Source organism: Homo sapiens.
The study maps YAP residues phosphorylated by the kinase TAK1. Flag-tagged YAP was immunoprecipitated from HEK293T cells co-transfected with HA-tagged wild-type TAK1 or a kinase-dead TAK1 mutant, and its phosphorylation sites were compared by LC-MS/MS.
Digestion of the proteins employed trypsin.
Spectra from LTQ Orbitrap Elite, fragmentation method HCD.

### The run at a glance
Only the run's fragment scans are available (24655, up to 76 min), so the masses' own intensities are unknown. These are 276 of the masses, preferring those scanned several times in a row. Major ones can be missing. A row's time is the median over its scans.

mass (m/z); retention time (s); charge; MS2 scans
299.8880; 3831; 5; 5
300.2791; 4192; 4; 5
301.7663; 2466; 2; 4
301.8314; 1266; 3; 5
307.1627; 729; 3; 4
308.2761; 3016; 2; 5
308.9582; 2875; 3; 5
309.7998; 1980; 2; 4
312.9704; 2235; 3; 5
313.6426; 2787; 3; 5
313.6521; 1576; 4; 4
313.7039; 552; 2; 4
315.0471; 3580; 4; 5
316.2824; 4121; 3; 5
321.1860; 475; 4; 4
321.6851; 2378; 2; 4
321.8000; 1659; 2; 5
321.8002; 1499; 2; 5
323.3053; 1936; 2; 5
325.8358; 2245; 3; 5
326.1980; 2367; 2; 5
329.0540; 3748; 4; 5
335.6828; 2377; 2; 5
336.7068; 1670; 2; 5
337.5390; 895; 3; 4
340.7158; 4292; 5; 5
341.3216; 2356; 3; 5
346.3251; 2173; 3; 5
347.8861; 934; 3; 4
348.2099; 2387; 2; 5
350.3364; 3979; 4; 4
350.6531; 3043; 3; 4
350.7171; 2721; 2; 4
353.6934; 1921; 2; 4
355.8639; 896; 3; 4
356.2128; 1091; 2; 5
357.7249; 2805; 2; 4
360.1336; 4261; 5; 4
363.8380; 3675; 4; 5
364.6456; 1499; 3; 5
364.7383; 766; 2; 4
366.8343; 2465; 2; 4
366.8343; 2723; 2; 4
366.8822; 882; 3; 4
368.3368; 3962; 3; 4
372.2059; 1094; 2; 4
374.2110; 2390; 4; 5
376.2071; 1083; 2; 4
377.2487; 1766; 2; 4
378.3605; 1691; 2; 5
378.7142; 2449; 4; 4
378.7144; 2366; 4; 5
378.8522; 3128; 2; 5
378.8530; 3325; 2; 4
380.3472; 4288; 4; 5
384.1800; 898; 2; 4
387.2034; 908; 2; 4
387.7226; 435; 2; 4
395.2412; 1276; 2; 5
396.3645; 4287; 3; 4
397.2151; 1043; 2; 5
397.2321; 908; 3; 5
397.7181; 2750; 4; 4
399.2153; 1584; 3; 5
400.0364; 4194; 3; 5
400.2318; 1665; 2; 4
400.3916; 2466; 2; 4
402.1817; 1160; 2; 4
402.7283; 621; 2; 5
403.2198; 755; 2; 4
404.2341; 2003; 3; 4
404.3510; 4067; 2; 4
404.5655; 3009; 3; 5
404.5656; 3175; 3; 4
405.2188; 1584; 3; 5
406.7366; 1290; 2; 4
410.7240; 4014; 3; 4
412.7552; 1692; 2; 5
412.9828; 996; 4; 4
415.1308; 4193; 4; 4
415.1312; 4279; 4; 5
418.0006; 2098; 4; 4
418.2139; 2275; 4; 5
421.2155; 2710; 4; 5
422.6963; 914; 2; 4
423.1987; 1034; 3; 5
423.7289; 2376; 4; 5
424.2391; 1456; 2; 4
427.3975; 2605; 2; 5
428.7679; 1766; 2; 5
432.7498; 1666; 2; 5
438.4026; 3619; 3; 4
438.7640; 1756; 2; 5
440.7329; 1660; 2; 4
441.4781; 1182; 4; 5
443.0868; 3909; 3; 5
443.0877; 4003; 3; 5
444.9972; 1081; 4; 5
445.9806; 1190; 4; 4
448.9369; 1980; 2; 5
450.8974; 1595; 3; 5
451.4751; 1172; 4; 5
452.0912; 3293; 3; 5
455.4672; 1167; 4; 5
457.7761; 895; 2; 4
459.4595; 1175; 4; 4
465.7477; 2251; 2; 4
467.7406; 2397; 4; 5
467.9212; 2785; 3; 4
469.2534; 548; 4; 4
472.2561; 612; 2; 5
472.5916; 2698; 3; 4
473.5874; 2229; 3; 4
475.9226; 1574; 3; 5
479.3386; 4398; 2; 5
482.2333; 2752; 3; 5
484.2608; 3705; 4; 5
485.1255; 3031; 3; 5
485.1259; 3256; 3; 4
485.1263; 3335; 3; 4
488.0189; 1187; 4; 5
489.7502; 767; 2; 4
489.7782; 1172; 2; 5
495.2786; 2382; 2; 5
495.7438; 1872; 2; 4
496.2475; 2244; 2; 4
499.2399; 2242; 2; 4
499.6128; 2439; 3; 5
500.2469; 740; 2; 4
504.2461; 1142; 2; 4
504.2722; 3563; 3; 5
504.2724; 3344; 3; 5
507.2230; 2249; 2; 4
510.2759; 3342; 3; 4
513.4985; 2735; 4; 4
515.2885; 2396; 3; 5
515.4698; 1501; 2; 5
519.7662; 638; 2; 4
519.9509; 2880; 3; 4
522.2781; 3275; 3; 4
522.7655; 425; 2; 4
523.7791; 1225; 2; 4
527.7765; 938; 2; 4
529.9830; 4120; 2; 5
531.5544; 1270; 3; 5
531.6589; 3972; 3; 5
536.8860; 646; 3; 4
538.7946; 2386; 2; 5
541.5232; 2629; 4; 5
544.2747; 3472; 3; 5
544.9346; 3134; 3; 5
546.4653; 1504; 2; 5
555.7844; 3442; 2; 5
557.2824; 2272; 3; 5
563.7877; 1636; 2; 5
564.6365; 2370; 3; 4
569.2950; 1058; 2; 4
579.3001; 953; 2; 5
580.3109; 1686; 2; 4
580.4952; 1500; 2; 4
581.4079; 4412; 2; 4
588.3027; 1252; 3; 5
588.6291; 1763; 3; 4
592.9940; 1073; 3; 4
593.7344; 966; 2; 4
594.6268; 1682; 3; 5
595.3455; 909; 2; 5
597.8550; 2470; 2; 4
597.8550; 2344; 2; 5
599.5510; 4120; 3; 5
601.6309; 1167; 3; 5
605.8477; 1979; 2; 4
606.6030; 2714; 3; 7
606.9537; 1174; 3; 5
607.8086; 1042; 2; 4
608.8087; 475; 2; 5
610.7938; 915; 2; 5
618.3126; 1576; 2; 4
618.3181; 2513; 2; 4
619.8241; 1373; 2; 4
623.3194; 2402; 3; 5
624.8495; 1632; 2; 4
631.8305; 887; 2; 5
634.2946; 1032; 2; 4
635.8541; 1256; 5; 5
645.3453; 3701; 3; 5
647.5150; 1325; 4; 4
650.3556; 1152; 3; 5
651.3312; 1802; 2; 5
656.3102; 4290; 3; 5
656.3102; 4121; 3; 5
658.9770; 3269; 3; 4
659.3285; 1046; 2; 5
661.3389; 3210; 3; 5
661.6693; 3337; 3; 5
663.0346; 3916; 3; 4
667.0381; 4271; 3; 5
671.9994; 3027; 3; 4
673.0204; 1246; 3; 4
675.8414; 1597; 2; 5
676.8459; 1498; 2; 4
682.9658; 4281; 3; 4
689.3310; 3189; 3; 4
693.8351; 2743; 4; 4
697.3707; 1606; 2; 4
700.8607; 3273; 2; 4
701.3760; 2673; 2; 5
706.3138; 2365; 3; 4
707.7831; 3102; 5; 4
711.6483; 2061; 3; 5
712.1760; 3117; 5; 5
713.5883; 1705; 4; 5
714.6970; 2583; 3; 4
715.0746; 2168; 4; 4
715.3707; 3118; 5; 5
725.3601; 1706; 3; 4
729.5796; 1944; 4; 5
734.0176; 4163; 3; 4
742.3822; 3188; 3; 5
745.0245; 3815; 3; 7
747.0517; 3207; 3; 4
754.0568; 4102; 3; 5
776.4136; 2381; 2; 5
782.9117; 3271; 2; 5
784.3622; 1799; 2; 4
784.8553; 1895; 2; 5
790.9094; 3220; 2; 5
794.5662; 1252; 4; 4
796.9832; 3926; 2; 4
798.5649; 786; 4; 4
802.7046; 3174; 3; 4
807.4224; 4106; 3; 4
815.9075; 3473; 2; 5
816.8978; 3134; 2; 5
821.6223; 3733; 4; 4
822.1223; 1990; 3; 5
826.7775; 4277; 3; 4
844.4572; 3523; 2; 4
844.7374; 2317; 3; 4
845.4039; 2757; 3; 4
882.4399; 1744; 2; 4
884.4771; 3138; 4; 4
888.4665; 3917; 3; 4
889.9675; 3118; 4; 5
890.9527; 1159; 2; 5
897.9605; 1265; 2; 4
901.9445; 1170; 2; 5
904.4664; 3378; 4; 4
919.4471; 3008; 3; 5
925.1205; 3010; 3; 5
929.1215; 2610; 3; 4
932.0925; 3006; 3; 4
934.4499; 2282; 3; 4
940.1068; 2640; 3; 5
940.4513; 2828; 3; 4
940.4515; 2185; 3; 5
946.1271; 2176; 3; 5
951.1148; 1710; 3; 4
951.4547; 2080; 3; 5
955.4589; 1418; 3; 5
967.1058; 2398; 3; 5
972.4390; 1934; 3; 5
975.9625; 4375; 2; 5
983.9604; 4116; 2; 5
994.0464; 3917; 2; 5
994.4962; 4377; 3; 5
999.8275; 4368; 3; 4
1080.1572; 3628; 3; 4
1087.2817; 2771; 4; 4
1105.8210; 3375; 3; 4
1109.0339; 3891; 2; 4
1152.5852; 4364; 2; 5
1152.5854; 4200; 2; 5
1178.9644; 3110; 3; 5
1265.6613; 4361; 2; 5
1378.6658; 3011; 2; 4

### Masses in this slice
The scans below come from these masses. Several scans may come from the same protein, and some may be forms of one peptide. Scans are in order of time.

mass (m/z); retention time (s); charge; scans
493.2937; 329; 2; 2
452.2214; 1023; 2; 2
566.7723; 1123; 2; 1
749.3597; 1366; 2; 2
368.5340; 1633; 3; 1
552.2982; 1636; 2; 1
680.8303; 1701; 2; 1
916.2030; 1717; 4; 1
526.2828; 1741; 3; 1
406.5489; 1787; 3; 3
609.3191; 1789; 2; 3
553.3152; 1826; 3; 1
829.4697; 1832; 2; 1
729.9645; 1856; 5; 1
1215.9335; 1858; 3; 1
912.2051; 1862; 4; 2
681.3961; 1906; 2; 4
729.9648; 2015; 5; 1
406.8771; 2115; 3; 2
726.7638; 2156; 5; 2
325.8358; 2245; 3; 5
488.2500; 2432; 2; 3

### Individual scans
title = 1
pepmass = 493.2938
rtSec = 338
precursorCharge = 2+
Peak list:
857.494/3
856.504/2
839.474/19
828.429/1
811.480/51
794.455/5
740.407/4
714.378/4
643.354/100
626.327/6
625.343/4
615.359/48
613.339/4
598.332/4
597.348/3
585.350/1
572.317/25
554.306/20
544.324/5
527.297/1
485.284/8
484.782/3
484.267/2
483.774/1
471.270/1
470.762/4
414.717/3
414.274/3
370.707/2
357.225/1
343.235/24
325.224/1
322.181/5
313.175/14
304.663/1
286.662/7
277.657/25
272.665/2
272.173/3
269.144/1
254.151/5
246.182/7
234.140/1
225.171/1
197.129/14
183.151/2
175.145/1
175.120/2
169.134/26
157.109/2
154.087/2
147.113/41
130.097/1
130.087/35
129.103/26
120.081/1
Plausible peptides:
- RISQSAPVK	almost certain
Annotation: 147.11 is y1; 246.18 is y2; 343.24 is y3; 414.27 is y4; 357.23 is b3; 485.28 is b4; 572.32 is b5; 286.66 is b5++; 643.35 is b6; 322.18 is b6++; 740.41 is b7; 370.71 is b7++; 839.47 is b8; 129.10 is y1-H2O; 130.09 is y1-NH3; 325.22 is y3-H2O; 234.14 is b4-H2O++; 554.31 is b5-H2O; 277.66 is b5-H2O++; 625.34 is b6-H2O; 626.33 is b6-NH3; 313.18 is b6-H2O++; 544.32 is a5; 615.36 is a6; 811.48 is a8; 484.78 is precursor-NH3++; 169.13 is int PV-CO; 197.13 is int PV

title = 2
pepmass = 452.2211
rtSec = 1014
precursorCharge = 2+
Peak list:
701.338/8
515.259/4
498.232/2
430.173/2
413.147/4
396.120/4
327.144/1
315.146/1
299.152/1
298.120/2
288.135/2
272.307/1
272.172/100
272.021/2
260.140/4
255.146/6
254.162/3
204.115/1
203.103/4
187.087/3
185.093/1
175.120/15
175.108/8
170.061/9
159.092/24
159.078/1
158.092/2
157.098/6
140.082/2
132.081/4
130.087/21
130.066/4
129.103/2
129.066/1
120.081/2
Plausible peptides:
- TTWQDPR	highly likely
Annotation: 175.12 is y1; 272.17 is y2; 515.26 is y4; 701.34 is y5; 203.10 is b2; 158.09 is y1-NH3; 254.16 is y2-H2O; 255.15 is y2-NH3; 498.23 is y4-NH3; 185.09 is b2-H2O; 175.11 is a2; 260.14 is int TW-CO; 288.14 is int TW; 315.15 is int WQ; 430.17 is int WQD; 159.09 is imm W

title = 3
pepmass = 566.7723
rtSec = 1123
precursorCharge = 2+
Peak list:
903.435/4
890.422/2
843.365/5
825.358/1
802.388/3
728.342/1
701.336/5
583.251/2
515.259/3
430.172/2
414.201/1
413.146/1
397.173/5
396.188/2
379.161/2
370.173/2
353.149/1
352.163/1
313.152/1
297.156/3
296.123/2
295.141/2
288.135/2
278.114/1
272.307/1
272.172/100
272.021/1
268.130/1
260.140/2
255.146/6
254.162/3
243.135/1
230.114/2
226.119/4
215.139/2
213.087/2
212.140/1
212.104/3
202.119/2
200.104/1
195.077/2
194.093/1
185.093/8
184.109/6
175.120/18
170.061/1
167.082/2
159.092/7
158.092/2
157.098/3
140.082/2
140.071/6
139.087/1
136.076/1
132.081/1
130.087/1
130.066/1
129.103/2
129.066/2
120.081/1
Compared with scan 2, this peptide measures about 229.10 Da heavier. Recurring here: that scan's y1, y2, y4 and y5.
Plausible peptides:
- QTTTWQDPR	almost certain
Annotation: 175.12 is y1; 272.17 is y2; 515.26 is y4; 701.34 is y5; 802.39 is y6; 903.44 is y7; 230.11 is b2; 158.09 is y1-NH3; 254.16 is y2-H2O; 255.15 is y2-NH3; 370.17 is y3-NH3; 212.10 is b2-H2O; 213.09 is b2-NH3; 313.15 is b3-H2O; 414.20 is b4-H2O; 728.34 is b6-H2O; 843.37 is b7-H2O; 202.12 is a2; 260.14 is int TW-CO; 288.14 is int TW; 430.17 is int WQD; 159.09 is imm W

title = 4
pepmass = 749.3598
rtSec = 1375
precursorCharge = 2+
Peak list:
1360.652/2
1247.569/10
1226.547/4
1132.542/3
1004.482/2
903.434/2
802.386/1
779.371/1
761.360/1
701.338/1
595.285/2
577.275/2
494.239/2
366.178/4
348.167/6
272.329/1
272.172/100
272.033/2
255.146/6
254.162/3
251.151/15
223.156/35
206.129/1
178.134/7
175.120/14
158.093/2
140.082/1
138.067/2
Against scan 3, this peptide measures about 365.17 Da heavier. The peaks in common include that scan's y1, y2, y5, y6 and y7. Shifted by that mass: scan 3's b2 to 595.29 (b5 here).
Plausible peptides:
- HIDQTTTWQDPR	almost certain
Annotation: 175.12 is y1; 272.17 is y2; 701.34 is y5; 802.39 is y6; 903.43 is y7; 1004.48 is y8; 1132.54 is y9; 1247.57 is y10; 1360.65 is y11; 251.15 is b2; 366.18 is b3; 494.24 is b4; 595.29 is b5; 1226.55 is b10; 158.09 is y1-NH3; 254.16 is y2-H2O; 255.15 is y2-NH3; 348.17 is b3-H2O; 577.28 is b5-H2O; 779.37 is b7-H2O; 223.16 is a2

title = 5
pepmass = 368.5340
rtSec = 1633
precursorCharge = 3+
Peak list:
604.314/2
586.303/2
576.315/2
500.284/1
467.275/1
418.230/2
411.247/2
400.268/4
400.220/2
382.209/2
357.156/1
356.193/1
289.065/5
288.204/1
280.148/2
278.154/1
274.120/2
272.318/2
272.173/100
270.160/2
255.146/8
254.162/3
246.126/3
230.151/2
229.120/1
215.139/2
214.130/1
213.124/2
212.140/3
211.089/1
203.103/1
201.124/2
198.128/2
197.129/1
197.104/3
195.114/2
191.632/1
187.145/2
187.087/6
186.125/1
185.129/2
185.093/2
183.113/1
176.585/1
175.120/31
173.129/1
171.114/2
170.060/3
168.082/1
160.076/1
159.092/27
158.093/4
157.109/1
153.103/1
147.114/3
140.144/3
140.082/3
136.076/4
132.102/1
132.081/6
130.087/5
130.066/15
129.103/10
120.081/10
Plausible peptides:
- KTTSWLDPR	almost certain
Annotation: 175.12 is y1; 272.17 is y2; 500.28 is y4; 230.15 is b2; 418.23 is b4; 604.31 is b5; 157.11 is y1-H2O; 158.09 is y1-NH3; 254.16 is y2-H2O; 255.15 is y2-NH3; 212.14 is b2-H2O; 213.12 is b2-NH3; 400.22 is b4-H2O; 586.30 is b5-H2O; 576.32 is a5; 185.09 is int TT-H2O; 201.12 is int LD-CO; 203.10 is int TT; 229.12 is int LD; 246.13 is int SW-CO; 274.12 is int SW; 159.09 is imm W

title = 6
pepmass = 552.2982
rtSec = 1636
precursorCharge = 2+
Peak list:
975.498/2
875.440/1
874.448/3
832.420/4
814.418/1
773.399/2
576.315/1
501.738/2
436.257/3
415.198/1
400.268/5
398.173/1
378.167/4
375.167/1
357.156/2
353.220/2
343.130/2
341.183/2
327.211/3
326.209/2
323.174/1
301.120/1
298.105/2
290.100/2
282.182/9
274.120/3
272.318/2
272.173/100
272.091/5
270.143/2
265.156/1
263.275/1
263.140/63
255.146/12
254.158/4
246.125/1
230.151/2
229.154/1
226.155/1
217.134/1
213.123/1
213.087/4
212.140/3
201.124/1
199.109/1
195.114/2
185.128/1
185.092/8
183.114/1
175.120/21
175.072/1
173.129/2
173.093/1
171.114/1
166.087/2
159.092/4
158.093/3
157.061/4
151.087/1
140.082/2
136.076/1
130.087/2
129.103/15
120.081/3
The same neutral mass as scan 5, in a different charge state and at about the same time. Recurring here: scan 5's b2, y1 and y2.
Plausible peptides:
- KTTSWLDPR	almost certain
Annotation: 175.12 is y1; 272.17 is y2; 773.40 is y6; 874.45 is y7; 975.50 is y8; 230.15 is b2; 832.42 is b7; 158.09 is y1-NH3; 255.15 is y2-NH3; 212.14 is b2-H2O; 213.12 is b2-NH3; 814.42 is b7-H2O; 185.09 is int DP-CO; 213.09 is int DP; 246.13 is int SW-CO; 274.12 is int SW; 357.16 is int TSW-H2O; 375.17 is int TSW; 415.20 is int WLD; 159.09 is imm W

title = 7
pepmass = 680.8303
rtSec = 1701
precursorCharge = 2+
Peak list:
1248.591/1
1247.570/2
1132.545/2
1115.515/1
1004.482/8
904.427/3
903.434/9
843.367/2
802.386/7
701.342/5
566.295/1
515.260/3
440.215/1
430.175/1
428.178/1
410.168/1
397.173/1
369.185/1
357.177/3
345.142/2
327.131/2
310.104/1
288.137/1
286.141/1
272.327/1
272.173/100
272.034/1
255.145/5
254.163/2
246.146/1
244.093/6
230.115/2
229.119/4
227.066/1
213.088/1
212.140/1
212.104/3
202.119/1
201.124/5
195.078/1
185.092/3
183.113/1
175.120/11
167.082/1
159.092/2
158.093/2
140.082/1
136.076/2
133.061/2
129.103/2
Against scan 4, this peptide measures about 137.06 Da lighter. The peaks in common include that scan's y1, y2, y5, y6, y7, y8, y9 and y10. Shifted by that mass: that scan's b3 to 229.12 (b2 here), b4 to 357.18 (b3 here).
Plausible peptides:
- IDQTTTWQDPR	almost certain
Annotation: 175.12 is y1; 272.17 is y2; 515.26 is y4; 701.34 is y5; 802.39 is y6; 903.43 is y7; 1004.48 is y8; 1132.55 is y9; 1247.57 is y10; 229.12 is b2; 357.18 is b3; 158.09 is y1-NH3; 254.16 is y2-H2O; 255.15 is y2-NH3; 369.19 is y3-H2O; 1115.52 is y9-NH3; 440.22 is b4-H2O; 201.12 is a2; 185.09 is int DP-CO; 202.12 is int QT-CO; 212.10 is int QT-H2O; 213.09 is int DP; 230.12 is int QT; 244.09 is int DQ; 288.14 is int TW; 327.13 is int DQT-H2O; 345.14 is int DQT; 430.18 is int WQD; 159.09 is imm W

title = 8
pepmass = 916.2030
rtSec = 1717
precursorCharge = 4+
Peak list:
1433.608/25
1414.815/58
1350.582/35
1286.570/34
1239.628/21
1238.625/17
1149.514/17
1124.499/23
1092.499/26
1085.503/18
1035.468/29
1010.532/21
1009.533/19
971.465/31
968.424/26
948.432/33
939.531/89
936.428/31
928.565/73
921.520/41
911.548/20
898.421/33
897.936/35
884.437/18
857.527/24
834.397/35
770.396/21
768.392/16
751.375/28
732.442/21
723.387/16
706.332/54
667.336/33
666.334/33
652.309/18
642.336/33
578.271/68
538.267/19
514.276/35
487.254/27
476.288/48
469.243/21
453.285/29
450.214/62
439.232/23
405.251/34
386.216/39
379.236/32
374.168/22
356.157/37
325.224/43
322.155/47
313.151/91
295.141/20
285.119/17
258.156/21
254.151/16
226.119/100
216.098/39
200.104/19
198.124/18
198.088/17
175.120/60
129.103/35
Plausible peptides:
- ISQSAPVKQPPPLAPQSPQGGVM[Oxidation]GGSNSNQQQQM[Oxidation]R	highly likely
Annotation: 175.12 is y1; 322.16 is y2; 450.21 is y3; 578.27 is y4; 706.33 is y5; 834.40 is y6; 948.43 is y7; 1035.47 is y8; 1149.51 is y9; 1350.58 is y12; 968.42 is y18++; 1124.50 is y21++; 487.25 is b5; 939.53 is b9; 1414.82 is b14; 258.16 is y2-CH4SO; 386.22 is y3-CH4SO; 514.28 is y4-CH4SO; 642.34 is y5-CH4SO; 770.40 is y6-CH4SO; 884.44 is y7-CH4SO; 971.47 is y8-CH4SO; 936.43 is y18-CH4SO++; 1092.50 is y21-CH4SO++; 469.24 is b5-H2O; 921.52 is b9-H2O; 295.14 is int PQS-H2O; 313.15 is int PQS; 325.22 is int PVK; 374.17 is int SQSA; 379.24 is int PPLA; 405.25 is int PPPL; 439.23 is int PQGGV; 453.29 is int PVKQ; 476.29 is int PPPLA; 538.27 is int PQSPQ

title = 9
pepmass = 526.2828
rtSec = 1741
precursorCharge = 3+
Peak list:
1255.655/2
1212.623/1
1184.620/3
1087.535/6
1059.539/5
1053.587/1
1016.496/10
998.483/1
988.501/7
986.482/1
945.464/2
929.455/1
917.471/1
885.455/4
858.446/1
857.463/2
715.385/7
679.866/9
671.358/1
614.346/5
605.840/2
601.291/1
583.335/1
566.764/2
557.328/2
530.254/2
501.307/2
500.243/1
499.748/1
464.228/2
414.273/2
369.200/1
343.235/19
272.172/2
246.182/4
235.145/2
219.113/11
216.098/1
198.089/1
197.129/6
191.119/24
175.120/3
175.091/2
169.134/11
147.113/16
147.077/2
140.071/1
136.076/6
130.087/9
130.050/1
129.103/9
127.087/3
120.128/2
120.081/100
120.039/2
Compared with scan 1, the neutral mass is about 591.25 Da heavier. Shared peaks include that scan's y1, y2, y3 and y4.
Plausible peptides:
- FAMNQRISQSAPVK	almost certain
Annotation: 147.11 is y1; 246.18 is y2; 343.24 is y3; 414.27 is y4; 501.31 is y5; 557.33 is y10++; 614.35 is y11++; 679.87 is y12++; 715.39 is y13++; 219.11 is b2; 129.10 is y1-H2O; 130.09 is y1-NH3; 671.36 is y12-NH3++; 530.25 is b9-NH3++; 191.12 is a2; 169.13 is int PV-CO; 197.13 is int PV; 198.09 is int SQ-H2O; 216.10 is int SQ; 120.08 is imm F

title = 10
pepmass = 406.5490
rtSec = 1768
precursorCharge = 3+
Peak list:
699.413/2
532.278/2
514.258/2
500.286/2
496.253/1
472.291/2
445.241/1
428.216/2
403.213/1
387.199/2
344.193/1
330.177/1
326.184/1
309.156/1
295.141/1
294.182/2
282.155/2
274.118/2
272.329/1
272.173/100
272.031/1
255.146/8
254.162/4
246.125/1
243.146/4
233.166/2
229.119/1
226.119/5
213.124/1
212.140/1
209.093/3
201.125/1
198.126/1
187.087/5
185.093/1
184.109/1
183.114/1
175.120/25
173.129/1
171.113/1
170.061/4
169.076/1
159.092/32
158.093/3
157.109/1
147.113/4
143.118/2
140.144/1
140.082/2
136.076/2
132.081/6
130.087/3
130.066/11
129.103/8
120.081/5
Compared with scan 6, the neutral mass is about 114.04 Da heavier. The peaks in common include that scan's y1 and y2. Moved by the same mass: scan 6's b2 to 344.19 (b3 here).
Plausible peptides:
- NKTTSWLDPR	almost certain
Annotation: 175.12 is y1; 272.17 is y2; 387.20 is y3; 500.29 is y4; 243.15 is b2; 344.19 is b3; 445.24 is b4; 532.28 is b5; 157.11 is y1-H2O; 158.09 is y1-NH3; 254.16 is y2-H2O; 255.15 is y2-NH3; 226.12 is b2-NH3; 326.18 is b3-H2O; 428.22 is b4-NH3; 514.26 is b5-H2O; 201.13 is int LD-CO; 229.12 is int LD; 246.13 is int SW-CO; 274.12 is int SW; 159.09 is imm W

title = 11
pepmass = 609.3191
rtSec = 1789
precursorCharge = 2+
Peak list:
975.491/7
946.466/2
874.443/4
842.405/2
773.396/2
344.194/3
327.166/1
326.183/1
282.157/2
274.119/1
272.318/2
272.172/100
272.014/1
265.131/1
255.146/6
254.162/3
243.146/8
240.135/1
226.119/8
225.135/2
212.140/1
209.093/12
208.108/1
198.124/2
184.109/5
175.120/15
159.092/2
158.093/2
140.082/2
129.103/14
The same neutral mass as scan 10, in a different charge state and at about the same time. The peaks in common include scan 10's b2, b3, y1 and y2.
Plausible peptides:
- NKTTSWLDPR	almost certain
Annotation: 175.12 is y1; 272.17 is y2; 773.40 is y6; 874.44 is y7; 975.49 is y8; 243.15 is b2; 344.19 is b3; 946.47 is b8; 158.09 is y1-NH3; 254.16 is y2-H2O; 255.15 is y2-NH3; 225.14 is b2-H2O; 226.12 is b2-NH3; 326.18 is b3-H2O; 327.17 is b3-NH3; 274.12 is int SW; 159.09 is imm W

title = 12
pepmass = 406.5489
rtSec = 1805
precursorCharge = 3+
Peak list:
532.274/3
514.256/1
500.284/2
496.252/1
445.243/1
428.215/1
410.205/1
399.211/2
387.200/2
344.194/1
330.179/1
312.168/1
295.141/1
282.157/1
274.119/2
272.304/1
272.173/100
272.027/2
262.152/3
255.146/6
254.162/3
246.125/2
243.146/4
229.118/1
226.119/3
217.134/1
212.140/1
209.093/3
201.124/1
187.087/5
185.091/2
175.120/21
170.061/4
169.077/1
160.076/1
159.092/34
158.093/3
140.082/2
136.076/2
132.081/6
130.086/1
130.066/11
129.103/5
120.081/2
Same precursor as scan 10. The peaks in common include scan 10's b2, b3, b4, b5, y1, y2, y3 and y4.
Plausible peptides:
- NKTTSWLDPR	almost certain
Annotation: 175.12 is y1; 272.17 is y2; 387.20 is y3; 500.28 is y4; 243.15 is b2; 344.19 is b3; 445.24 is b4; 532.27 is b5; 158.09 is y1-NH3; 254.16 is y2-H2O; 255.15 is y2-NH3; 226.12 is b2-NH3; 428.22 is b4-NH3; 201.12 is int LD-CO; 229.12 is int LD; 246.13 is int SW-CO; 274.12 is int SW; 159.09 is imm W

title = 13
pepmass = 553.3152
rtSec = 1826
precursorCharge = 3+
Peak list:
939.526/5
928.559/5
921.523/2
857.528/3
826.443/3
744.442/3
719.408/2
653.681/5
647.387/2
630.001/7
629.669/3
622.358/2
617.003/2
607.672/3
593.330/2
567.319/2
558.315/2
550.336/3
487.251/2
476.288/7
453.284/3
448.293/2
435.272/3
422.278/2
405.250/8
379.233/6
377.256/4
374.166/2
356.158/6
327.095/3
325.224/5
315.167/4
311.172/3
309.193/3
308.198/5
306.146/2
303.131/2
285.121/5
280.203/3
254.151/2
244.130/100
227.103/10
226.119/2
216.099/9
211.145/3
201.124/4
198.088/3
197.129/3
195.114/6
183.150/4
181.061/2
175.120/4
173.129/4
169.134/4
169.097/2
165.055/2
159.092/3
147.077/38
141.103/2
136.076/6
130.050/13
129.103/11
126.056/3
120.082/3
Plausible peptides:
- ISQSAPVKQPPPLAPQ	almost certain
Annotation: 147.08 is y1; 244.13 is y2; 315.17 is y3; 622.36 is y6; 719.41 is y7; 201.12 is b2; 487.25 is b5; 939.53 is b9; 567.32 is b11++; 130.05 is y1-NH3; 226.12 is y2-H2O; 227.10 is y2-NH3; 311.17 is b3-H2O; 921.52 is b9-H2O; 558.32 is b11-H2O++; 173.13 is a2; 141.10 is int AP-CO; 169.10 is int AP; 169.13 is int PV-CO; 183.15 is int PL-CO; 195.11 is int PP; 197.13 is int PV; 198.09 is int SQ-H2O; 211.15 is int PL; 216.10 is int SQ; 285.12 is int SQS-H2O; 303.13 is int SQS; 308.20 is int PPL; 325.22 is int PVK; 374.17 is int SQSA; 379.23 is int PPLA; 405.25 is int PPPL; 453.28 is int PVKQ; 476.29 is int PPPLA; 550.34 is int PVKQP; 647.39 is int PVKQPP

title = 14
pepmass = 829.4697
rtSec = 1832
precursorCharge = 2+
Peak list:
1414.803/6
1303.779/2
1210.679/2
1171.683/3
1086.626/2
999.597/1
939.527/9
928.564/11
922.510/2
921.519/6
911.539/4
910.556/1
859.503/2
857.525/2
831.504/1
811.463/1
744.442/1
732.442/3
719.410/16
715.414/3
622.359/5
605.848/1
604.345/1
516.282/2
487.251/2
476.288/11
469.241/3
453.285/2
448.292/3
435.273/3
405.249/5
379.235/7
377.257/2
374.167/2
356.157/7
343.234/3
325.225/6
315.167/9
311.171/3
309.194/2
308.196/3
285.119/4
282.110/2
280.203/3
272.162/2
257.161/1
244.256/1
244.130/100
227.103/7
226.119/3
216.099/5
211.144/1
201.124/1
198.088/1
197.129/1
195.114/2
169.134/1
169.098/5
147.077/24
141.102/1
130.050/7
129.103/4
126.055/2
Same neutral mass as scan 13, in a different charge state and at about the same time. Shared peaks include that scan's b2, b5, b9, y1, y2, y3, y6 and y7.
Plausible peptides:
- ISQSAPVKQPPPLAPQ	almost certain
Annotation: 147.08 is y1; 244.13 is y2; 315.17 is y3; 622.36 is y6; 719.41 is y7; 1171.68 is y11; 201.12 is b2; 487.25 is b5; 811.46 is b8; 939.53 is b9; 1414.80 is b14; 130.05 is y1-NH3; 226.12 is y2-H2O; 227.10 is y2-NH3; 311.17 is b3-H2O; 469.24 is b5-H2O; 921.52 is b9-H2O; 922.51 is b9-NH3; 911.54 is a9; 141.10 is int AP-CO; 169.10 is int AP; 169.13 is int PV-CO; 195.11 is int PP; 197.13 is int PV; 198.09 is int SQ-H2O; 211.14 is int PL; 216.10 is int SQ; 257.16 is int KQ; 308.20 is int PPL; 325.23 is int PVK; 374.17 is int SQSA; 379.24 is int PPLA; 405.25 is int PPPL; 453.29 is int PVKQ; 476.29 is int PPPLA

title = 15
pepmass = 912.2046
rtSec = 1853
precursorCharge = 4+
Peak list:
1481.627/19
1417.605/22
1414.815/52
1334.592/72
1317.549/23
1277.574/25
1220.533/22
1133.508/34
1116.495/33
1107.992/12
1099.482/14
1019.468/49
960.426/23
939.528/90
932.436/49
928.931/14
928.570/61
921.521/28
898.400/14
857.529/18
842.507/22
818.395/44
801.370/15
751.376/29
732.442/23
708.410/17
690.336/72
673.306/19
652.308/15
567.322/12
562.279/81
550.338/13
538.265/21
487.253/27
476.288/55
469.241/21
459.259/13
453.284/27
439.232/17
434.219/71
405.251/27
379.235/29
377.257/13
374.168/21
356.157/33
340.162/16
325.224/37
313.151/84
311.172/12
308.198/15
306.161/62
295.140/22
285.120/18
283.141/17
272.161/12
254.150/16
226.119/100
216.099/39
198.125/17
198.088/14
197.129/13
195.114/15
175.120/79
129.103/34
Compared with scan 8, the neutral mass is about 15.99 Da lighter. The peaks in common include that scan's b5, b9, b14 and y1. Moved by the same mass: scan 8's y2 to 306.16, y3 to 434.22, y4 to 562.28, y5 to 690.34, y6 to 818.40.
Plausible peptides:
- ISQSAPVKQPPPLAPQSPQGGVM[Oxidation]GGSNSNQQQQMR	almost certain
Annotation: 175.12 is y1; 306.16 is y2; 434.22 is y3; 562.28 is y4; 690.34 is y5; 818.40 is y6; 932.44 is y7; 1019.47 is y8; 1133.51 is y9; 1220.53 is y10; 1277.57 is y11; 1334.59 is y12; 1481.63 is y13; 960.43 is y18++; 1116.50 is y21++; 487.25 is b5; 939.53 is b9; 567.32 is b11++; 1414.82 is b14; 673.31 is y5-NH3; 801.37 is y6-NH3; 1317.55 is y12-NH3; 1107.99 is y21-NH3++; 311.17 is b3-H2O; 469.24 is b5-H2O; 921.52 is b9-H2O; 459.26 is a5; 195.11 is int PP; 197.13 is int PV; 198.09 is int SQ-H2O; 198.13 is int QP-CO; 216.10 is int SQ; 226.12 is int QP; 283.14 is int PQG; 295.14 is int PQS-H2O; 308.20 is int PPL; 313.15 is int PQS; 325.22 is int PVK; 340.16 is int PQGG; 374.17 is int SQSA; 379.24 is int PPLA; 405.25 is int PPPL; 439.23 is int PQGGV; 453.28 is int PVKQ; 476.29 is int PPPLA; 538.27 is int PQSPQ; 550.34 is int PVKQP

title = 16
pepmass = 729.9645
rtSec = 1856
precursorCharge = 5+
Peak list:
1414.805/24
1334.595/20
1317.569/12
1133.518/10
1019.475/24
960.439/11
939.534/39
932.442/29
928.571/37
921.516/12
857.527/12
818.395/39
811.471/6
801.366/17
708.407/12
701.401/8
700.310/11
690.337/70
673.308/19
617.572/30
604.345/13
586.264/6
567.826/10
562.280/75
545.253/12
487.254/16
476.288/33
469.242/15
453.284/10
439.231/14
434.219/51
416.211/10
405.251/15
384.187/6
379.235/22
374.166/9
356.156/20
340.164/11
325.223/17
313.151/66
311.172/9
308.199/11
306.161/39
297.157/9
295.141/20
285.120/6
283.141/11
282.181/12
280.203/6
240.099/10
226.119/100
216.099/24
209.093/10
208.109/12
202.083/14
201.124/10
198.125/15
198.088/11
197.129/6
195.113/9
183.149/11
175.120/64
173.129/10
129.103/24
Same neutral mass as scan 15, in a different charge state and at about the same time. Shared peaks include scan 15's y4, y5, y6, y7, y8, y9, y12 and y18++.
Plausible peptides:
- ISQSAPVKQPPPLAPQSPQGGVM[Oxidation]GGSNSNQQQQMR	almost certain
Annotation: 175.12 is y1; 306.16 is y2; 434.22 is y3; 562.28 is y4; 690.34 is y5; 818.40 is y6; 932.44 is y7; 1019.48 is y8; 1133.52 is y9; 1334.60 is y12; 960.44 is y18++; 201.12 is b2; 416.21 is b4; 487.25 is b5; 811.47 is b8; 939.53 is b9; 1414.81 is b14; 545.25 is y4-NH3; 673.31 is y5-NH3; 801.37 is y6-NH3; 1317.57 is y12-NH3; 311.17 is b3-H2O; 469.24 is b5-H2O; 921.52 is b9-H2O; 173.13 is a2; 195.11 is int PP; 197.13 is int PV; 198.09 is int SQ-H2O; 198.13 is int QP-CO; 202.08 is int SN; 216.10 is int SQ; 226.12 is int QP; 282.18 is int PLA; 283.14 is int PQG; 295.14 is int PQS-H2O; 297.16 is int APQ; 308.20 is int PPL; 313.15 is int PQS; 325.22 is int PVK; 340.16 is int PQGG; 374.17 is int SQSA; 379.24 is int PPLA; 384.19 is int QSAP; 405.25 is int PPPL; 439.23 is int PQGGV; 453.28 is int PVKQ; 476.29 is int PPPLA; 586.26 is int PQGGVM[Oxidation]; 604.35 is int PPLAPQ

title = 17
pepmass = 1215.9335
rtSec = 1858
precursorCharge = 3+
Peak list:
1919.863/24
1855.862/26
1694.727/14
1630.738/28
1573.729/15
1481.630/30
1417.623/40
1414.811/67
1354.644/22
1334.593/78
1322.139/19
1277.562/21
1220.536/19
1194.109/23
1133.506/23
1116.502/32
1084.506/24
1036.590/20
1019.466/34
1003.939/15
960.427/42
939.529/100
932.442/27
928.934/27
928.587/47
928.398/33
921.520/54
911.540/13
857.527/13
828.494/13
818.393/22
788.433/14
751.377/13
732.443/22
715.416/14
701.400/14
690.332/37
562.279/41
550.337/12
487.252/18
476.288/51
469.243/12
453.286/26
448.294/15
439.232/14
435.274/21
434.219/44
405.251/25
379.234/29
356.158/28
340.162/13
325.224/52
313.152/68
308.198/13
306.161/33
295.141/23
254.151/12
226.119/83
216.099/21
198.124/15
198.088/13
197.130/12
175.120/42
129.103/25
The same neutral mass as scan 16, in a different charge state and at about the same time. Recurring here: that scan's y4, y5, y6, y7, y8, y9, y12 and y18++.
Plausible peptides:
- ISQSAPVKQPPPLAPQSPQGGVM[Oxidation]GGSNSNQQQQMR	almost certain
Annotation: 175.12 is y1; 306.16 is y2; 434.22 is y3; 562.28 is y4; 690.33 is y5; 818.39 is y6; 932.44 is y7; 1019.47 is y8; 1133.51 is y9; 1220.54 is y10; 1277.56 is y11; 1334.59 is y12; 1481.63 is y13; 1694.73 is y16; 1919.86 is y18; 960.43 is y18++; 1003.94 is y19++; 1116.50 is y21++; 487.25 is b5; 939.53 is b9; 1036.59 is b10; 1414.81 is b14; 1417.62 is y13-CH4SO; 1630.74 is y16-CH4SO; 1855.86 is y18-CH4SO; 1084.51 is y21-CH4SO++; 469.24 is b5-H2O; 921.52 is b9-H2O; 197.13 is int PV; 198.09 is int SQ-H2O; 198.12 is int QP-CO; 216.10 is int SQ; 226.12 is int QP; 295.14 is int PQS-H2O; 308.20 is int PPL; 313.15 is int PQS; 325.22 is int PVK; 340.16 is int PQGG; 379.23 is int PPLA; 405.25 is int PPPL; 439.23 is int PQGGV; 453.29 is int PVKQ; 476.29 is int PPPLA; 550.34 is int PVKQP

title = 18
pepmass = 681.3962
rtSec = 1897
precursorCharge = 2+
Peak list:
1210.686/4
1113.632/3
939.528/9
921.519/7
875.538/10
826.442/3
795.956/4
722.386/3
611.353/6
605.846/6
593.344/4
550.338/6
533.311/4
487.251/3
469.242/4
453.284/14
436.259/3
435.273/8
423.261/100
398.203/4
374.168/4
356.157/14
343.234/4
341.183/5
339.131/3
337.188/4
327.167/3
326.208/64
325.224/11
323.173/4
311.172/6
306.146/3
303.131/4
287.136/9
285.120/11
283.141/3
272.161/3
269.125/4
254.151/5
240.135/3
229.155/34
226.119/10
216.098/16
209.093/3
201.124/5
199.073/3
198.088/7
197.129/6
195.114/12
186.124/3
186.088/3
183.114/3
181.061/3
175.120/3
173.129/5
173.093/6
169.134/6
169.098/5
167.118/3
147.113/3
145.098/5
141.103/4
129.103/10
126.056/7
Relative to scan 13, the neutral mass is about 296.15 Da lighter. The peaks in common include that scan's b2, b5 and b9. Moved by the same mass: that scan's y6 to 326.21 (y3 here), y7 to 423.26 (y4 here).
Plausible peptides:
- ISQSAPVKQPPPL	highly likely
Annotation: 229.16 is y2; 326.21 is y3; 423.26 is y4; 875.54 is y8; 201.12 is b2; 487.25 is b5; 939.53 is b9; 183.11 is b2-H2O; 311.17 is b3-H2O; 398.20 is b4-H2O; 469.24 is b5-H2O; 921.52 is b9-H2O; 173.13 is a2; 141.10 is int AP-CO; 167.12 is int PP-CO; 169.10 is int AP; 169.13 is int PV-CO; 195.11 is int PP; 197.13 is int PV; 198.09 is int SQ-H2O; 216.10 is int SQ; 226.12 is int QP; 269.13 is int QSA-H2O; 285.12 is int SQS-H2O; 287.14 is int QSA; 303.13 is int SQS; 323.17 is int QPP; 325.22 is int PVK; 374.17 is int SQSA; 453.28 is int PVKQ; 550.34 is int PVKQP

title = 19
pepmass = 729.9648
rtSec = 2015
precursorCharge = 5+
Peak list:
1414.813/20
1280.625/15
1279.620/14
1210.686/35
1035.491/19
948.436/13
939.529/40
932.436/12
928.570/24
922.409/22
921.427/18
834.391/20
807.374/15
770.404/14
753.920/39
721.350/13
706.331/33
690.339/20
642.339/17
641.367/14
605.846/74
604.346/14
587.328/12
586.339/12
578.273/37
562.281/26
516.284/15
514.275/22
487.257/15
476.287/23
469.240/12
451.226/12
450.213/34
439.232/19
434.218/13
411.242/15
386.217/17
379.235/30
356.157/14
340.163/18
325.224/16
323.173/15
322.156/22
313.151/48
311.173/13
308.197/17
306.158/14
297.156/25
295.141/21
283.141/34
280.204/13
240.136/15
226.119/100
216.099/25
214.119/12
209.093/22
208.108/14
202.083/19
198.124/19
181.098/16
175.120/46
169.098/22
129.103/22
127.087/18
The same precursor as scan 16, but 3 min later. A modification may sit on another residue here, which would move the fragments between the two sites. Recurring here: that scan's b5, b9, b14 and y1.
Plausible peptides:
- ISQSAPVKQPPPLAPQSPQGGVMGGSNSNQQQQM[Oxidation]R	highly likely
- ISQSAPVKQPPPLAPQSPQGGVM[Oxidation]GGSNSNQQQQMR	less likely
Annotation, assuming the first: 175.12 is y1; 322.16 is y2; 450.21 is y3; 578.27 is y4; 706.33 is y5; 834.39 is y6; 948.44 is y7; 487.26 is b5; 939.53 is b9; 1414.81 is b14; 386.22 is y3-CH4SO; 514.28 is y4-CH4SO; 642.34 is y5-CH4SO; 311.17 is b3-H2O; 469.24 is b5-H2O; 202.08 is int GGS; 214.12 is int GGV; 283.14 is int PQG; 295.14 is int PQS-H2O; 297.16 is int APQ; 308.20 is int PPL; 313.15 is int PQS; 323.17 is int QPP; 325.22 is int PVK; 340.16 is int PQGG; 379.24 is int PPLA; 439.23 is int PQGGV; 476.29 is int PPPLA; 604.35 is int PPLAPQ

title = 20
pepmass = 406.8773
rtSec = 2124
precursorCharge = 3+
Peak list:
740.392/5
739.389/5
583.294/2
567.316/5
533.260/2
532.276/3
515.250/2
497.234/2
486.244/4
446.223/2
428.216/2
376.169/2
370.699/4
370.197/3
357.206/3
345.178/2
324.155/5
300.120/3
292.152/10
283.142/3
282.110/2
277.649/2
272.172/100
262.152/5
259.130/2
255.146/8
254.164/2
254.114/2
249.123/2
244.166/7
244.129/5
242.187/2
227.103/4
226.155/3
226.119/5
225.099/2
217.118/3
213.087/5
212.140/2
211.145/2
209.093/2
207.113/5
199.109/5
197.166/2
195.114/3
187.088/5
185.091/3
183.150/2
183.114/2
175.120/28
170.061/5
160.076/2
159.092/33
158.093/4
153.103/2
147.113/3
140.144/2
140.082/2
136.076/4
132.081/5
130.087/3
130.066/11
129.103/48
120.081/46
Relative to scan 10, this peptide measures about 0.98 Da heavier. Recurring here: scan 10's y1 and y2. Moved by the same mass: that scan's b2 to 244.13, b3 to 345.18, b4 to 446.22, b5 to 533.26.
Plausible peptides:
- N[Deamidated]KTTSWLDPR	almost certain
Annotation: 175.12 is y1; 272.17 is y2; 292.15 is y7+++; 244.13 is b2; 345.18 is b3; 446.22 is b4; 533.26 is b5; 158.09 is y1-NH3; 254.16 is y2-H2O; 255.15 is y2-NH3; 226.12 is b2-H2O; 227.10 is b2-NH3; 428.22 is b4-H2O; 515.25 is b5-H2O; 185.09 is int DP-CO; 213.09 is int DP; 159.09 is imm W

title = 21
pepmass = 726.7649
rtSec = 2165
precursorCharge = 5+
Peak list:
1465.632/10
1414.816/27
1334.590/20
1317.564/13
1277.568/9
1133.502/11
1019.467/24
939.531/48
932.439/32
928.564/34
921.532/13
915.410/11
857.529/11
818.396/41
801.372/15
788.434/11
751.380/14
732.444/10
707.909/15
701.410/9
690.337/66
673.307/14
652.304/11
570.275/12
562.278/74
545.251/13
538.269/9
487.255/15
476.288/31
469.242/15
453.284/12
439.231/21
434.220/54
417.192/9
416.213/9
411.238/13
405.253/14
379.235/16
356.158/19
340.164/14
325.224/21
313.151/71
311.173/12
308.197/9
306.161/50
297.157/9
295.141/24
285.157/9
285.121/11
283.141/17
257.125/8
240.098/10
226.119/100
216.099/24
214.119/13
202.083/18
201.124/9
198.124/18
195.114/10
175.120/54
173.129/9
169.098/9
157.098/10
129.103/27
Against scan 17, the neutral mass is about 15.99 Da lighter. Shared peaks include that scan's y3, y4, y5, y6, y7, y8, y11 and y12. Moved by the same mass: that scan's y13 to 1465.63.
Plausible peptides:
- ISQSAPVKQPPPLAPQSPQGGVMGGSNSNQQQQMR	almost certain
Annotation: 175.12 is y1; 306.16 is y2; 434.22 is y3; 562.28 is y4; 690.34 is y5; 818.40 is y6; 932.44 is y7; 1019.47 is y8; 1277.57 is y11; 1334.59 is y12; 1465.63 is y13; 201.12 is b2; 416.21 is b4; 487.26 is b5; 939.53 is b9; 1414.82 is b14; 707.91 is b14++; 417.19 is y3-NH3; 545.25 is y4-NH3; 673.31 is y5-NH3; 801.37 is y6-NH3; 915.41 is y7-NH3; 1317.56 is y12-NH3; 311.17 is b3-H2O; 469.24 is b5-H2O; 173.13 is a2; 129.10 is int GV-CO; 157.10 is int GV; 169.10 is int AP; 195.11 is int PP; 198.12 is int QP-CO; 202.08 is int SN; 214.12 is int GGV; 216.10 is int SQ; 226.12 is int QP; 257.13 is int QQ; 283.14 is int PQG; 295.14 is int PQS-H2O; 297.16 is int APQ; 308.20 is int PPL; 313.15 is int PQS; 325.22 is int PVK; 340.16 is int PQGG; 379.24 is int PPLA; 405.25 is int PPPL; 439.23 is int PQGGV; 453.28 is int PVKQ; 476.29 is int PPPLA; 570.28 is int PQGGVM

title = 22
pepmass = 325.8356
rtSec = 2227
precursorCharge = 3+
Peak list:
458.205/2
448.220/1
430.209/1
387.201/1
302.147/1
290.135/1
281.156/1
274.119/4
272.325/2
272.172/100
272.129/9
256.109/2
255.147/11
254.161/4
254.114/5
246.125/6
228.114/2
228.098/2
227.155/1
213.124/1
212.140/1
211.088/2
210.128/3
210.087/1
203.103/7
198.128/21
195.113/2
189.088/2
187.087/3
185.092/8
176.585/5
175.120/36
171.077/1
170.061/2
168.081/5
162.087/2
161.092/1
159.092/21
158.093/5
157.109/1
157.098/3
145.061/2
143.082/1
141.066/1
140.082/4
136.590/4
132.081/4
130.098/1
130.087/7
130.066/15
Against scan 5, the neutral mass is about 128.10 Da lighter. Recurring here: scan 5's y1 and y2. Moved by the same mass: that scan's b4 to 290.14 (b3 here).
Plausible peptides:
- TTSWLDPR	highly likely
Annotation: 175.12 is y1; 272.17 is y2; 136.59 is y2++; 387.20 is y3; 203.10 is b2; 290.14 is b3; 157.11 is y1-H2O; 158.09 is y1-NH3; 254.16 is y2-H2O; 255.15 is y2-NH3; 185.09 is b2-H2O; 458.21 is b4-H2O; 161.09 is int TS-CO; 171.08 is int TS-H2O; 189.09 is int TS; 246.13 is int SW-CO; 256.11 is int SW-H2O; 274.12 is int SW; 159.09 is imm W

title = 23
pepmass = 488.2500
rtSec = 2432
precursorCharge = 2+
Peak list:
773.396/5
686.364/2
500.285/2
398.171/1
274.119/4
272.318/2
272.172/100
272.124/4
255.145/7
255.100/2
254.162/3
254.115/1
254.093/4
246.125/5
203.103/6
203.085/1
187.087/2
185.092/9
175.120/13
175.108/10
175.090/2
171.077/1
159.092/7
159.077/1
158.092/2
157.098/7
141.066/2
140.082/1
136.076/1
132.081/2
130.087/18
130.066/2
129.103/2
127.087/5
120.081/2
Same neutral mass as scan 22, at another charge, but 3 min later. Recurring here: that scan's b2, y1 and y2.
Plausible peptides:
- TTSWLDPR	highly likely
Annotation: 175.12 is y1; 272.17 is y2; 500.29 is y4; 686.36 is y5; 773.40 is y6; 203.10 is b2; 158.09 is y1-NH3; 254.16 is y2-H2O; 255.15 is y2-NH3; 185.09 is b2-H2O; 272.12 is b3-H2O; 175.11 is a2; 246.13 is int SW-CO; 274.12 is int SW; 159.09 is imm W

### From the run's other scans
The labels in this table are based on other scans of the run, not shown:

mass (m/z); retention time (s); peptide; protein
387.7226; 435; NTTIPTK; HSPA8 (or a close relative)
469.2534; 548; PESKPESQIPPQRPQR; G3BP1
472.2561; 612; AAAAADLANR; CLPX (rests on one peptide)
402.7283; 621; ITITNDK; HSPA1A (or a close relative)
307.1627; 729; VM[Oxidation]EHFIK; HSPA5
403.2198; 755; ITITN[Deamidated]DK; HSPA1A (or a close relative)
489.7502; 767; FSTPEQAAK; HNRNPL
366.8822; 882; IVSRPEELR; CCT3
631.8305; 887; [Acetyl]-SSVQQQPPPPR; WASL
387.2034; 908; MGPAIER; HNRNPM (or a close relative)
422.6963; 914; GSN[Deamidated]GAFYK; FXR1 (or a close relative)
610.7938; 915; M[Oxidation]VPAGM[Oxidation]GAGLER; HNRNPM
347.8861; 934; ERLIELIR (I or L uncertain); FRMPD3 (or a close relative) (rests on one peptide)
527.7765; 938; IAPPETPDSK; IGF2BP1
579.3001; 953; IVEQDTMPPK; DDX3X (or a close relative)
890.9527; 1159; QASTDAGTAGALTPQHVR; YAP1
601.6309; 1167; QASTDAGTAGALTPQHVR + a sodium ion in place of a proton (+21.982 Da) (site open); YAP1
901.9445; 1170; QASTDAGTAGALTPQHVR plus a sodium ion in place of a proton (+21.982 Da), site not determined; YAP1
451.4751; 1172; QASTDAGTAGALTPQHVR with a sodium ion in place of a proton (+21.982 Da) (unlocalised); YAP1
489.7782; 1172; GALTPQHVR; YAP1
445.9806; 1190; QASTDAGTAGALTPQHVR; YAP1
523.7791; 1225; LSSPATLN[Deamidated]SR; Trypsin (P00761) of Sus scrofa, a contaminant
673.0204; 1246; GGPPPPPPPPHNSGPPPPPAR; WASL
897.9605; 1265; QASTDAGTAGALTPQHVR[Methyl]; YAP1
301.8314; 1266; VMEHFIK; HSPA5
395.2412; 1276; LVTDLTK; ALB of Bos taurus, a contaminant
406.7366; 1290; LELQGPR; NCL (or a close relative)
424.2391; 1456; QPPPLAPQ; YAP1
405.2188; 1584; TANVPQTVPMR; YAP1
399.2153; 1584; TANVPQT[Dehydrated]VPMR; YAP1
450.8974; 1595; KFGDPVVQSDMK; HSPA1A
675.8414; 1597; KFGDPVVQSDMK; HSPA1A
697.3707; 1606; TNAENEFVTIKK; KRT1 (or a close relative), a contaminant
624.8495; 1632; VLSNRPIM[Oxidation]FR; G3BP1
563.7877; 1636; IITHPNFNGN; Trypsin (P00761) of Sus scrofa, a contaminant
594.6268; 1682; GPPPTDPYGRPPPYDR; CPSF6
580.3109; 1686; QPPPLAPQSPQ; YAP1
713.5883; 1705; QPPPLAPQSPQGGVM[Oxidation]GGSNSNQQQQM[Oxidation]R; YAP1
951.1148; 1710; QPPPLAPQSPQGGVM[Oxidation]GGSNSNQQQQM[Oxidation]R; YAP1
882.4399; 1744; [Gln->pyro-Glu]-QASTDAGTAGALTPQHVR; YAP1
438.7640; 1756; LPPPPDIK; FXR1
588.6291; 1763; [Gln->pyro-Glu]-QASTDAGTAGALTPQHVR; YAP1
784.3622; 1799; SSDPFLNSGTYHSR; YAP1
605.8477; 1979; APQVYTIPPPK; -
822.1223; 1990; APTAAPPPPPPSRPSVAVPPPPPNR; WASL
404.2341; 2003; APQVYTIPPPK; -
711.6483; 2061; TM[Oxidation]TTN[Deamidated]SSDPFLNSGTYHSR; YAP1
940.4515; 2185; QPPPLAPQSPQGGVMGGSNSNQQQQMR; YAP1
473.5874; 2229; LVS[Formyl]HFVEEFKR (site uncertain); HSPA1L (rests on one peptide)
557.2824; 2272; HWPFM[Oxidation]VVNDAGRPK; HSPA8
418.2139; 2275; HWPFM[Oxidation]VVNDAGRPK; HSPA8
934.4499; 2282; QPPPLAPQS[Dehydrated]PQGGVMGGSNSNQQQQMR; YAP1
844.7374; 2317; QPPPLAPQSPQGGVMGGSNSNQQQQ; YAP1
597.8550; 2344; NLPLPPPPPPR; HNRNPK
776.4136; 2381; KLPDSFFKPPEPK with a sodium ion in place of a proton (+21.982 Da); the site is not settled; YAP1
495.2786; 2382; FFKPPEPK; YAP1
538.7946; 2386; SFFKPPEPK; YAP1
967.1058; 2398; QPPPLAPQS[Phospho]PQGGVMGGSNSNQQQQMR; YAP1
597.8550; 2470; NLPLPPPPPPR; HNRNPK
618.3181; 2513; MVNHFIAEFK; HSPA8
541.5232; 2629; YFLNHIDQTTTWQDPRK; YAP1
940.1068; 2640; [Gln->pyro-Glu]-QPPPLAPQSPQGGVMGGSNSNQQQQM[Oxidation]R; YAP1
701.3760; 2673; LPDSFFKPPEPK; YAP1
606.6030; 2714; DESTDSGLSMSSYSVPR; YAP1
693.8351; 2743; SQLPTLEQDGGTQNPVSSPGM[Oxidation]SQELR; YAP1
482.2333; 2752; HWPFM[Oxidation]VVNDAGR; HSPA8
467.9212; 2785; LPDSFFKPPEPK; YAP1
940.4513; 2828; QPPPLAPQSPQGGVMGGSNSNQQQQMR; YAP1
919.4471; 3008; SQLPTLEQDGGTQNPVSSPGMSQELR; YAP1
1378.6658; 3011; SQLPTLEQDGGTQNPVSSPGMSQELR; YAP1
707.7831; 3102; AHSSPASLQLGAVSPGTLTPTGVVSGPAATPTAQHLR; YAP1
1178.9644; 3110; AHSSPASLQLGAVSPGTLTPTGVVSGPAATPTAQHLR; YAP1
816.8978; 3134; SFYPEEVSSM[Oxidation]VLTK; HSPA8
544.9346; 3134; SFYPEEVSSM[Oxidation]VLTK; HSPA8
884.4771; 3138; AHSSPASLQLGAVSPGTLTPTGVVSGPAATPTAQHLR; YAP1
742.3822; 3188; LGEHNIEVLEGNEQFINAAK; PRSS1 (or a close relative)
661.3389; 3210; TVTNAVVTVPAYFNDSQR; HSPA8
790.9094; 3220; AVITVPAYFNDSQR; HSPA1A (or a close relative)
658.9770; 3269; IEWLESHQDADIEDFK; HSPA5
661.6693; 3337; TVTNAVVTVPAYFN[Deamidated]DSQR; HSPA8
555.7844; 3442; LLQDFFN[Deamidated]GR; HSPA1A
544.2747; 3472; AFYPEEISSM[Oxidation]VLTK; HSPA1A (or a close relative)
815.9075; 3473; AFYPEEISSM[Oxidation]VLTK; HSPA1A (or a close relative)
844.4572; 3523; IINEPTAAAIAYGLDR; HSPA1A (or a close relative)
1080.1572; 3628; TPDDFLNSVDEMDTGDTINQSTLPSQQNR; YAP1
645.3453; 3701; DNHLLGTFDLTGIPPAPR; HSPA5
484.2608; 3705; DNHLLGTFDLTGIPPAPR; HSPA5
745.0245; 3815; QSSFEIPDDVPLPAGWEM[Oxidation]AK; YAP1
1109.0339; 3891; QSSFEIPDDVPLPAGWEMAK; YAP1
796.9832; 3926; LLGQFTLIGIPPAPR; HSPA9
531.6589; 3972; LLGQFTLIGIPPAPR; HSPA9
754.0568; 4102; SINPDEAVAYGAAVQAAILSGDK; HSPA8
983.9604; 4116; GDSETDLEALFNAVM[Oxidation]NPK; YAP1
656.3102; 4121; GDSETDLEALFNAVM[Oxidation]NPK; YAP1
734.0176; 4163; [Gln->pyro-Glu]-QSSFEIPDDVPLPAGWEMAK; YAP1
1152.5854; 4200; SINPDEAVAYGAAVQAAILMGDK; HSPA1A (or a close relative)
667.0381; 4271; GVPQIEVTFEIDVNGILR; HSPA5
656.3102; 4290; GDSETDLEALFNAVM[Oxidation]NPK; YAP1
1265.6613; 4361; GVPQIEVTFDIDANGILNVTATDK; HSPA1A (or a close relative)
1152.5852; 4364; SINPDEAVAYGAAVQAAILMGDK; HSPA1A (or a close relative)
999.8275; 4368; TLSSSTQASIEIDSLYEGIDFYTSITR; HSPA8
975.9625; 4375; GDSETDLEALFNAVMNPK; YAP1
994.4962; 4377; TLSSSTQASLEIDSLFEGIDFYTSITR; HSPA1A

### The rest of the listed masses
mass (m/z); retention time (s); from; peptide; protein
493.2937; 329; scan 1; RISQSAPVK; YAP1
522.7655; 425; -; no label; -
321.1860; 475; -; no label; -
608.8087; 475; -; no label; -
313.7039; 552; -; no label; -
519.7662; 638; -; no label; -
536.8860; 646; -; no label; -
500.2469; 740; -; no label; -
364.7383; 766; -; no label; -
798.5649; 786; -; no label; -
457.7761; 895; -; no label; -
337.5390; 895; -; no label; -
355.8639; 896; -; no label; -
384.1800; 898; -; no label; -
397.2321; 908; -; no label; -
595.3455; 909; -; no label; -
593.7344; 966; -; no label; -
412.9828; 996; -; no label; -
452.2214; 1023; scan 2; TTWQDPR; YAP1 (or a close relative)
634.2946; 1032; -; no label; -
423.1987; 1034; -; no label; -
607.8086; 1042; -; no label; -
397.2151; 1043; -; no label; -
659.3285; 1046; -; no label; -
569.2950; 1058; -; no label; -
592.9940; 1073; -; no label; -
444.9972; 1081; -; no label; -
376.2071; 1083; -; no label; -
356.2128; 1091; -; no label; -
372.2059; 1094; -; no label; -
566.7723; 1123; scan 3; QTTTWQDPR; YAP1
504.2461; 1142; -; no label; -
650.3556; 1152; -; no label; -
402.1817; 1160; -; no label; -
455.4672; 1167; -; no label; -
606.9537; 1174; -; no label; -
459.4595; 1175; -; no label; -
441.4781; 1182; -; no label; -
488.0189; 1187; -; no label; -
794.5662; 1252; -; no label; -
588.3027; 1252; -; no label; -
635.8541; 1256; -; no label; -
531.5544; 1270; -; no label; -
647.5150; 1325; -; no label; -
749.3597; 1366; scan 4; HIDQTTTWQDPR; YAP1
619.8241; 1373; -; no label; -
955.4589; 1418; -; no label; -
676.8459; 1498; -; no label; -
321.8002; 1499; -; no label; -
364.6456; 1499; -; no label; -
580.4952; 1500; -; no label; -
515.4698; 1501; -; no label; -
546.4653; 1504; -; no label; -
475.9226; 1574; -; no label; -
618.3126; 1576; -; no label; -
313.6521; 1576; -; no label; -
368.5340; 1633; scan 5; KTTSWLDPR; YAP1 (or a close relative)
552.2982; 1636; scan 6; KTTSWLDPR; YAP1 (or a close relative)
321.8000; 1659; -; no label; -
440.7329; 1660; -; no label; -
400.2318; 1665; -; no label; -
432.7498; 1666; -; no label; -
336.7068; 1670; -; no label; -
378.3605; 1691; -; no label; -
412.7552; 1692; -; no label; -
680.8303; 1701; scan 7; IDQTTTWQDPR; YAP1
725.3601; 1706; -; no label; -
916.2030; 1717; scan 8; ISQSAPVKQPPPLAPQSPQGGVM[Oxidation]GGSNSNQQQQM[Oxidation]R; YAP1
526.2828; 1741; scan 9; FAMNQRISQSAPVK; YAP1
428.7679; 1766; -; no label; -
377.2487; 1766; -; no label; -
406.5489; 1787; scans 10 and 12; NKTTSWLDPR; YAP1
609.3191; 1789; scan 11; NKTTSWLDPR; YAP1
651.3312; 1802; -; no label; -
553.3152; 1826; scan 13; ISQSAPVKQPPPLAPQ; YAP1
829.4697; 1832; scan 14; ISQSAPVKQPPPLAPQ; YAP1
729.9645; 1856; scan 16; ISQSAPVKQPPPLAPQSPQGGVM[Oxidation]GGSNSNQQQQMR; YAP1
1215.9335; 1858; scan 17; ISQSAPVKQPPPLAPQSPQGGVM[Oxidation]GGSNSNQQQQMR; YAP1
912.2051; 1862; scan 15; ISQSAPVKQPPPLAPQSPQGGVM[Oxidation]GGSNSNQQQQMR; YAP1
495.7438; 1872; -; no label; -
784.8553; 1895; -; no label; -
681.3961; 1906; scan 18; ISQSAPVKQPPPL; YAP1
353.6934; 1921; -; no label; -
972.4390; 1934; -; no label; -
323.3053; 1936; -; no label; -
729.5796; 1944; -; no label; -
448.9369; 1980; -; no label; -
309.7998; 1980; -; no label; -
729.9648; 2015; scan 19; ISQSAPVKQPPPLAPQSPQGGVMGGSNSNQQQQM[Oxidation]R (site uncertain); YAP1
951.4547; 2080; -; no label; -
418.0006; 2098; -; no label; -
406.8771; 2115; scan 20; N[Deamidated]KTTSWLDPR; YAP1
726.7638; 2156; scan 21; ISQSAPVKQPPPLAPQSPQGGVMGGSNSNQQQQMR; YAP1
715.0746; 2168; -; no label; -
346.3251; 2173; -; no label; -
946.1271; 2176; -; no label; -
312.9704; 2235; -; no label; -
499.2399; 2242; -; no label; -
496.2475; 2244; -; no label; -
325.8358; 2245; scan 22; TTSWLDPR; YAP1 (or a close relative)
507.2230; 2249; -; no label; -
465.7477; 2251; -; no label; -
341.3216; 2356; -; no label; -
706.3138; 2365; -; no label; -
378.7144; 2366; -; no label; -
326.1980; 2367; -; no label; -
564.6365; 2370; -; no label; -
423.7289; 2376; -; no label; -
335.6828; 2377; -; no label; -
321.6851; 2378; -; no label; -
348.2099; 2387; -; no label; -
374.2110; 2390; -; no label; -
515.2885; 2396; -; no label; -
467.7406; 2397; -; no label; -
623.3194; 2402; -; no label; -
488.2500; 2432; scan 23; TTSWLDPR; YAP1 (or a close relative)
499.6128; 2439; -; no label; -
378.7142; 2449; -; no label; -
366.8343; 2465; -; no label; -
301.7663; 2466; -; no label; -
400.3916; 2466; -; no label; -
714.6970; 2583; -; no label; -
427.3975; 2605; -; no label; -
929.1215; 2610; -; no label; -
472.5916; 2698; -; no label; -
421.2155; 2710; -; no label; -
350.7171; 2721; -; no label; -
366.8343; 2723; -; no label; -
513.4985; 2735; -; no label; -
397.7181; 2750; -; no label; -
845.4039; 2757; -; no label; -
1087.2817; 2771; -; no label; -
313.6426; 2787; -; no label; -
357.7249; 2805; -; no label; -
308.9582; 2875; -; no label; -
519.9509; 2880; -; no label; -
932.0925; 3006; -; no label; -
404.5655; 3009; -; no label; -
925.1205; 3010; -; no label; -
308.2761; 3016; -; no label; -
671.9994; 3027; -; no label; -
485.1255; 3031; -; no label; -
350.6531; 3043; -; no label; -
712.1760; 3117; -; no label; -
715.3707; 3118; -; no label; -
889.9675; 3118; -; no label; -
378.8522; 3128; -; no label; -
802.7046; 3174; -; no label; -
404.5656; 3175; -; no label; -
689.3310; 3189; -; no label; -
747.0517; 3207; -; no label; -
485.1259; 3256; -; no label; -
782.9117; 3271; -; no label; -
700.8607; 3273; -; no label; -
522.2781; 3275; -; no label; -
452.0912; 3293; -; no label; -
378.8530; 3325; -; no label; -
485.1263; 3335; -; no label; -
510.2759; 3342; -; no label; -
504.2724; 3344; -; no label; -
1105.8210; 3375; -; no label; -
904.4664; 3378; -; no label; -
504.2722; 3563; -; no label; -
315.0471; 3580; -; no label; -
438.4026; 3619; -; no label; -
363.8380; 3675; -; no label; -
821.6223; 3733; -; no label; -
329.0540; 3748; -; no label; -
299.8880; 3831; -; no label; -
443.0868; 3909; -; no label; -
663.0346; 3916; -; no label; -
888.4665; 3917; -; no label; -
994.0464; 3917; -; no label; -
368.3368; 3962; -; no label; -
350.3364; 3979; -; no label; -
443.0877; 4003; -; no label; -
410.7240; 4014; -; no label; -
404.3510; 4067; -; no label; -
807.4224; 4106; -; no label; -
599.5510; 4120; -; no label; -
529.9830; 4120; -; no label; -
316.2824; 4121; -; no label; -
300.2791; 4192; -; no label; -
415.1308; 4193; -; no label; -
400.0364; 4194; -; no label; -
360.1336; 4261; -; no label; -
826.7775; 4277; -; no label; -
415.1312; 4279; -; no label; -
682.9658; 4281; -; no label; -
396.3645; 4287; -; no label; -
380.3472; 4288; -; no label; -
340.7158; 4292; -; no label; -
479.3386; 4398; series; likely a PEG-type polymer or detergent, in a series with steps of C2H4O; -
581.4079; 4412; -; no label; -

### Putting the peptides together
- Scans 1, 2, 3, 4, 5, 6, 7, 8, 9, 10, 11, 12, 13, 14, 15, 16, 17, 18, 19, 20, 21, 22 and 23: 12 peptides of Transcriptional coactivator YAP1 (YAP1, P46937). These scans cover residues 192-203, 253-262 and 267-307 of its 504 residues. 3 of the peptides could also come from a close relative.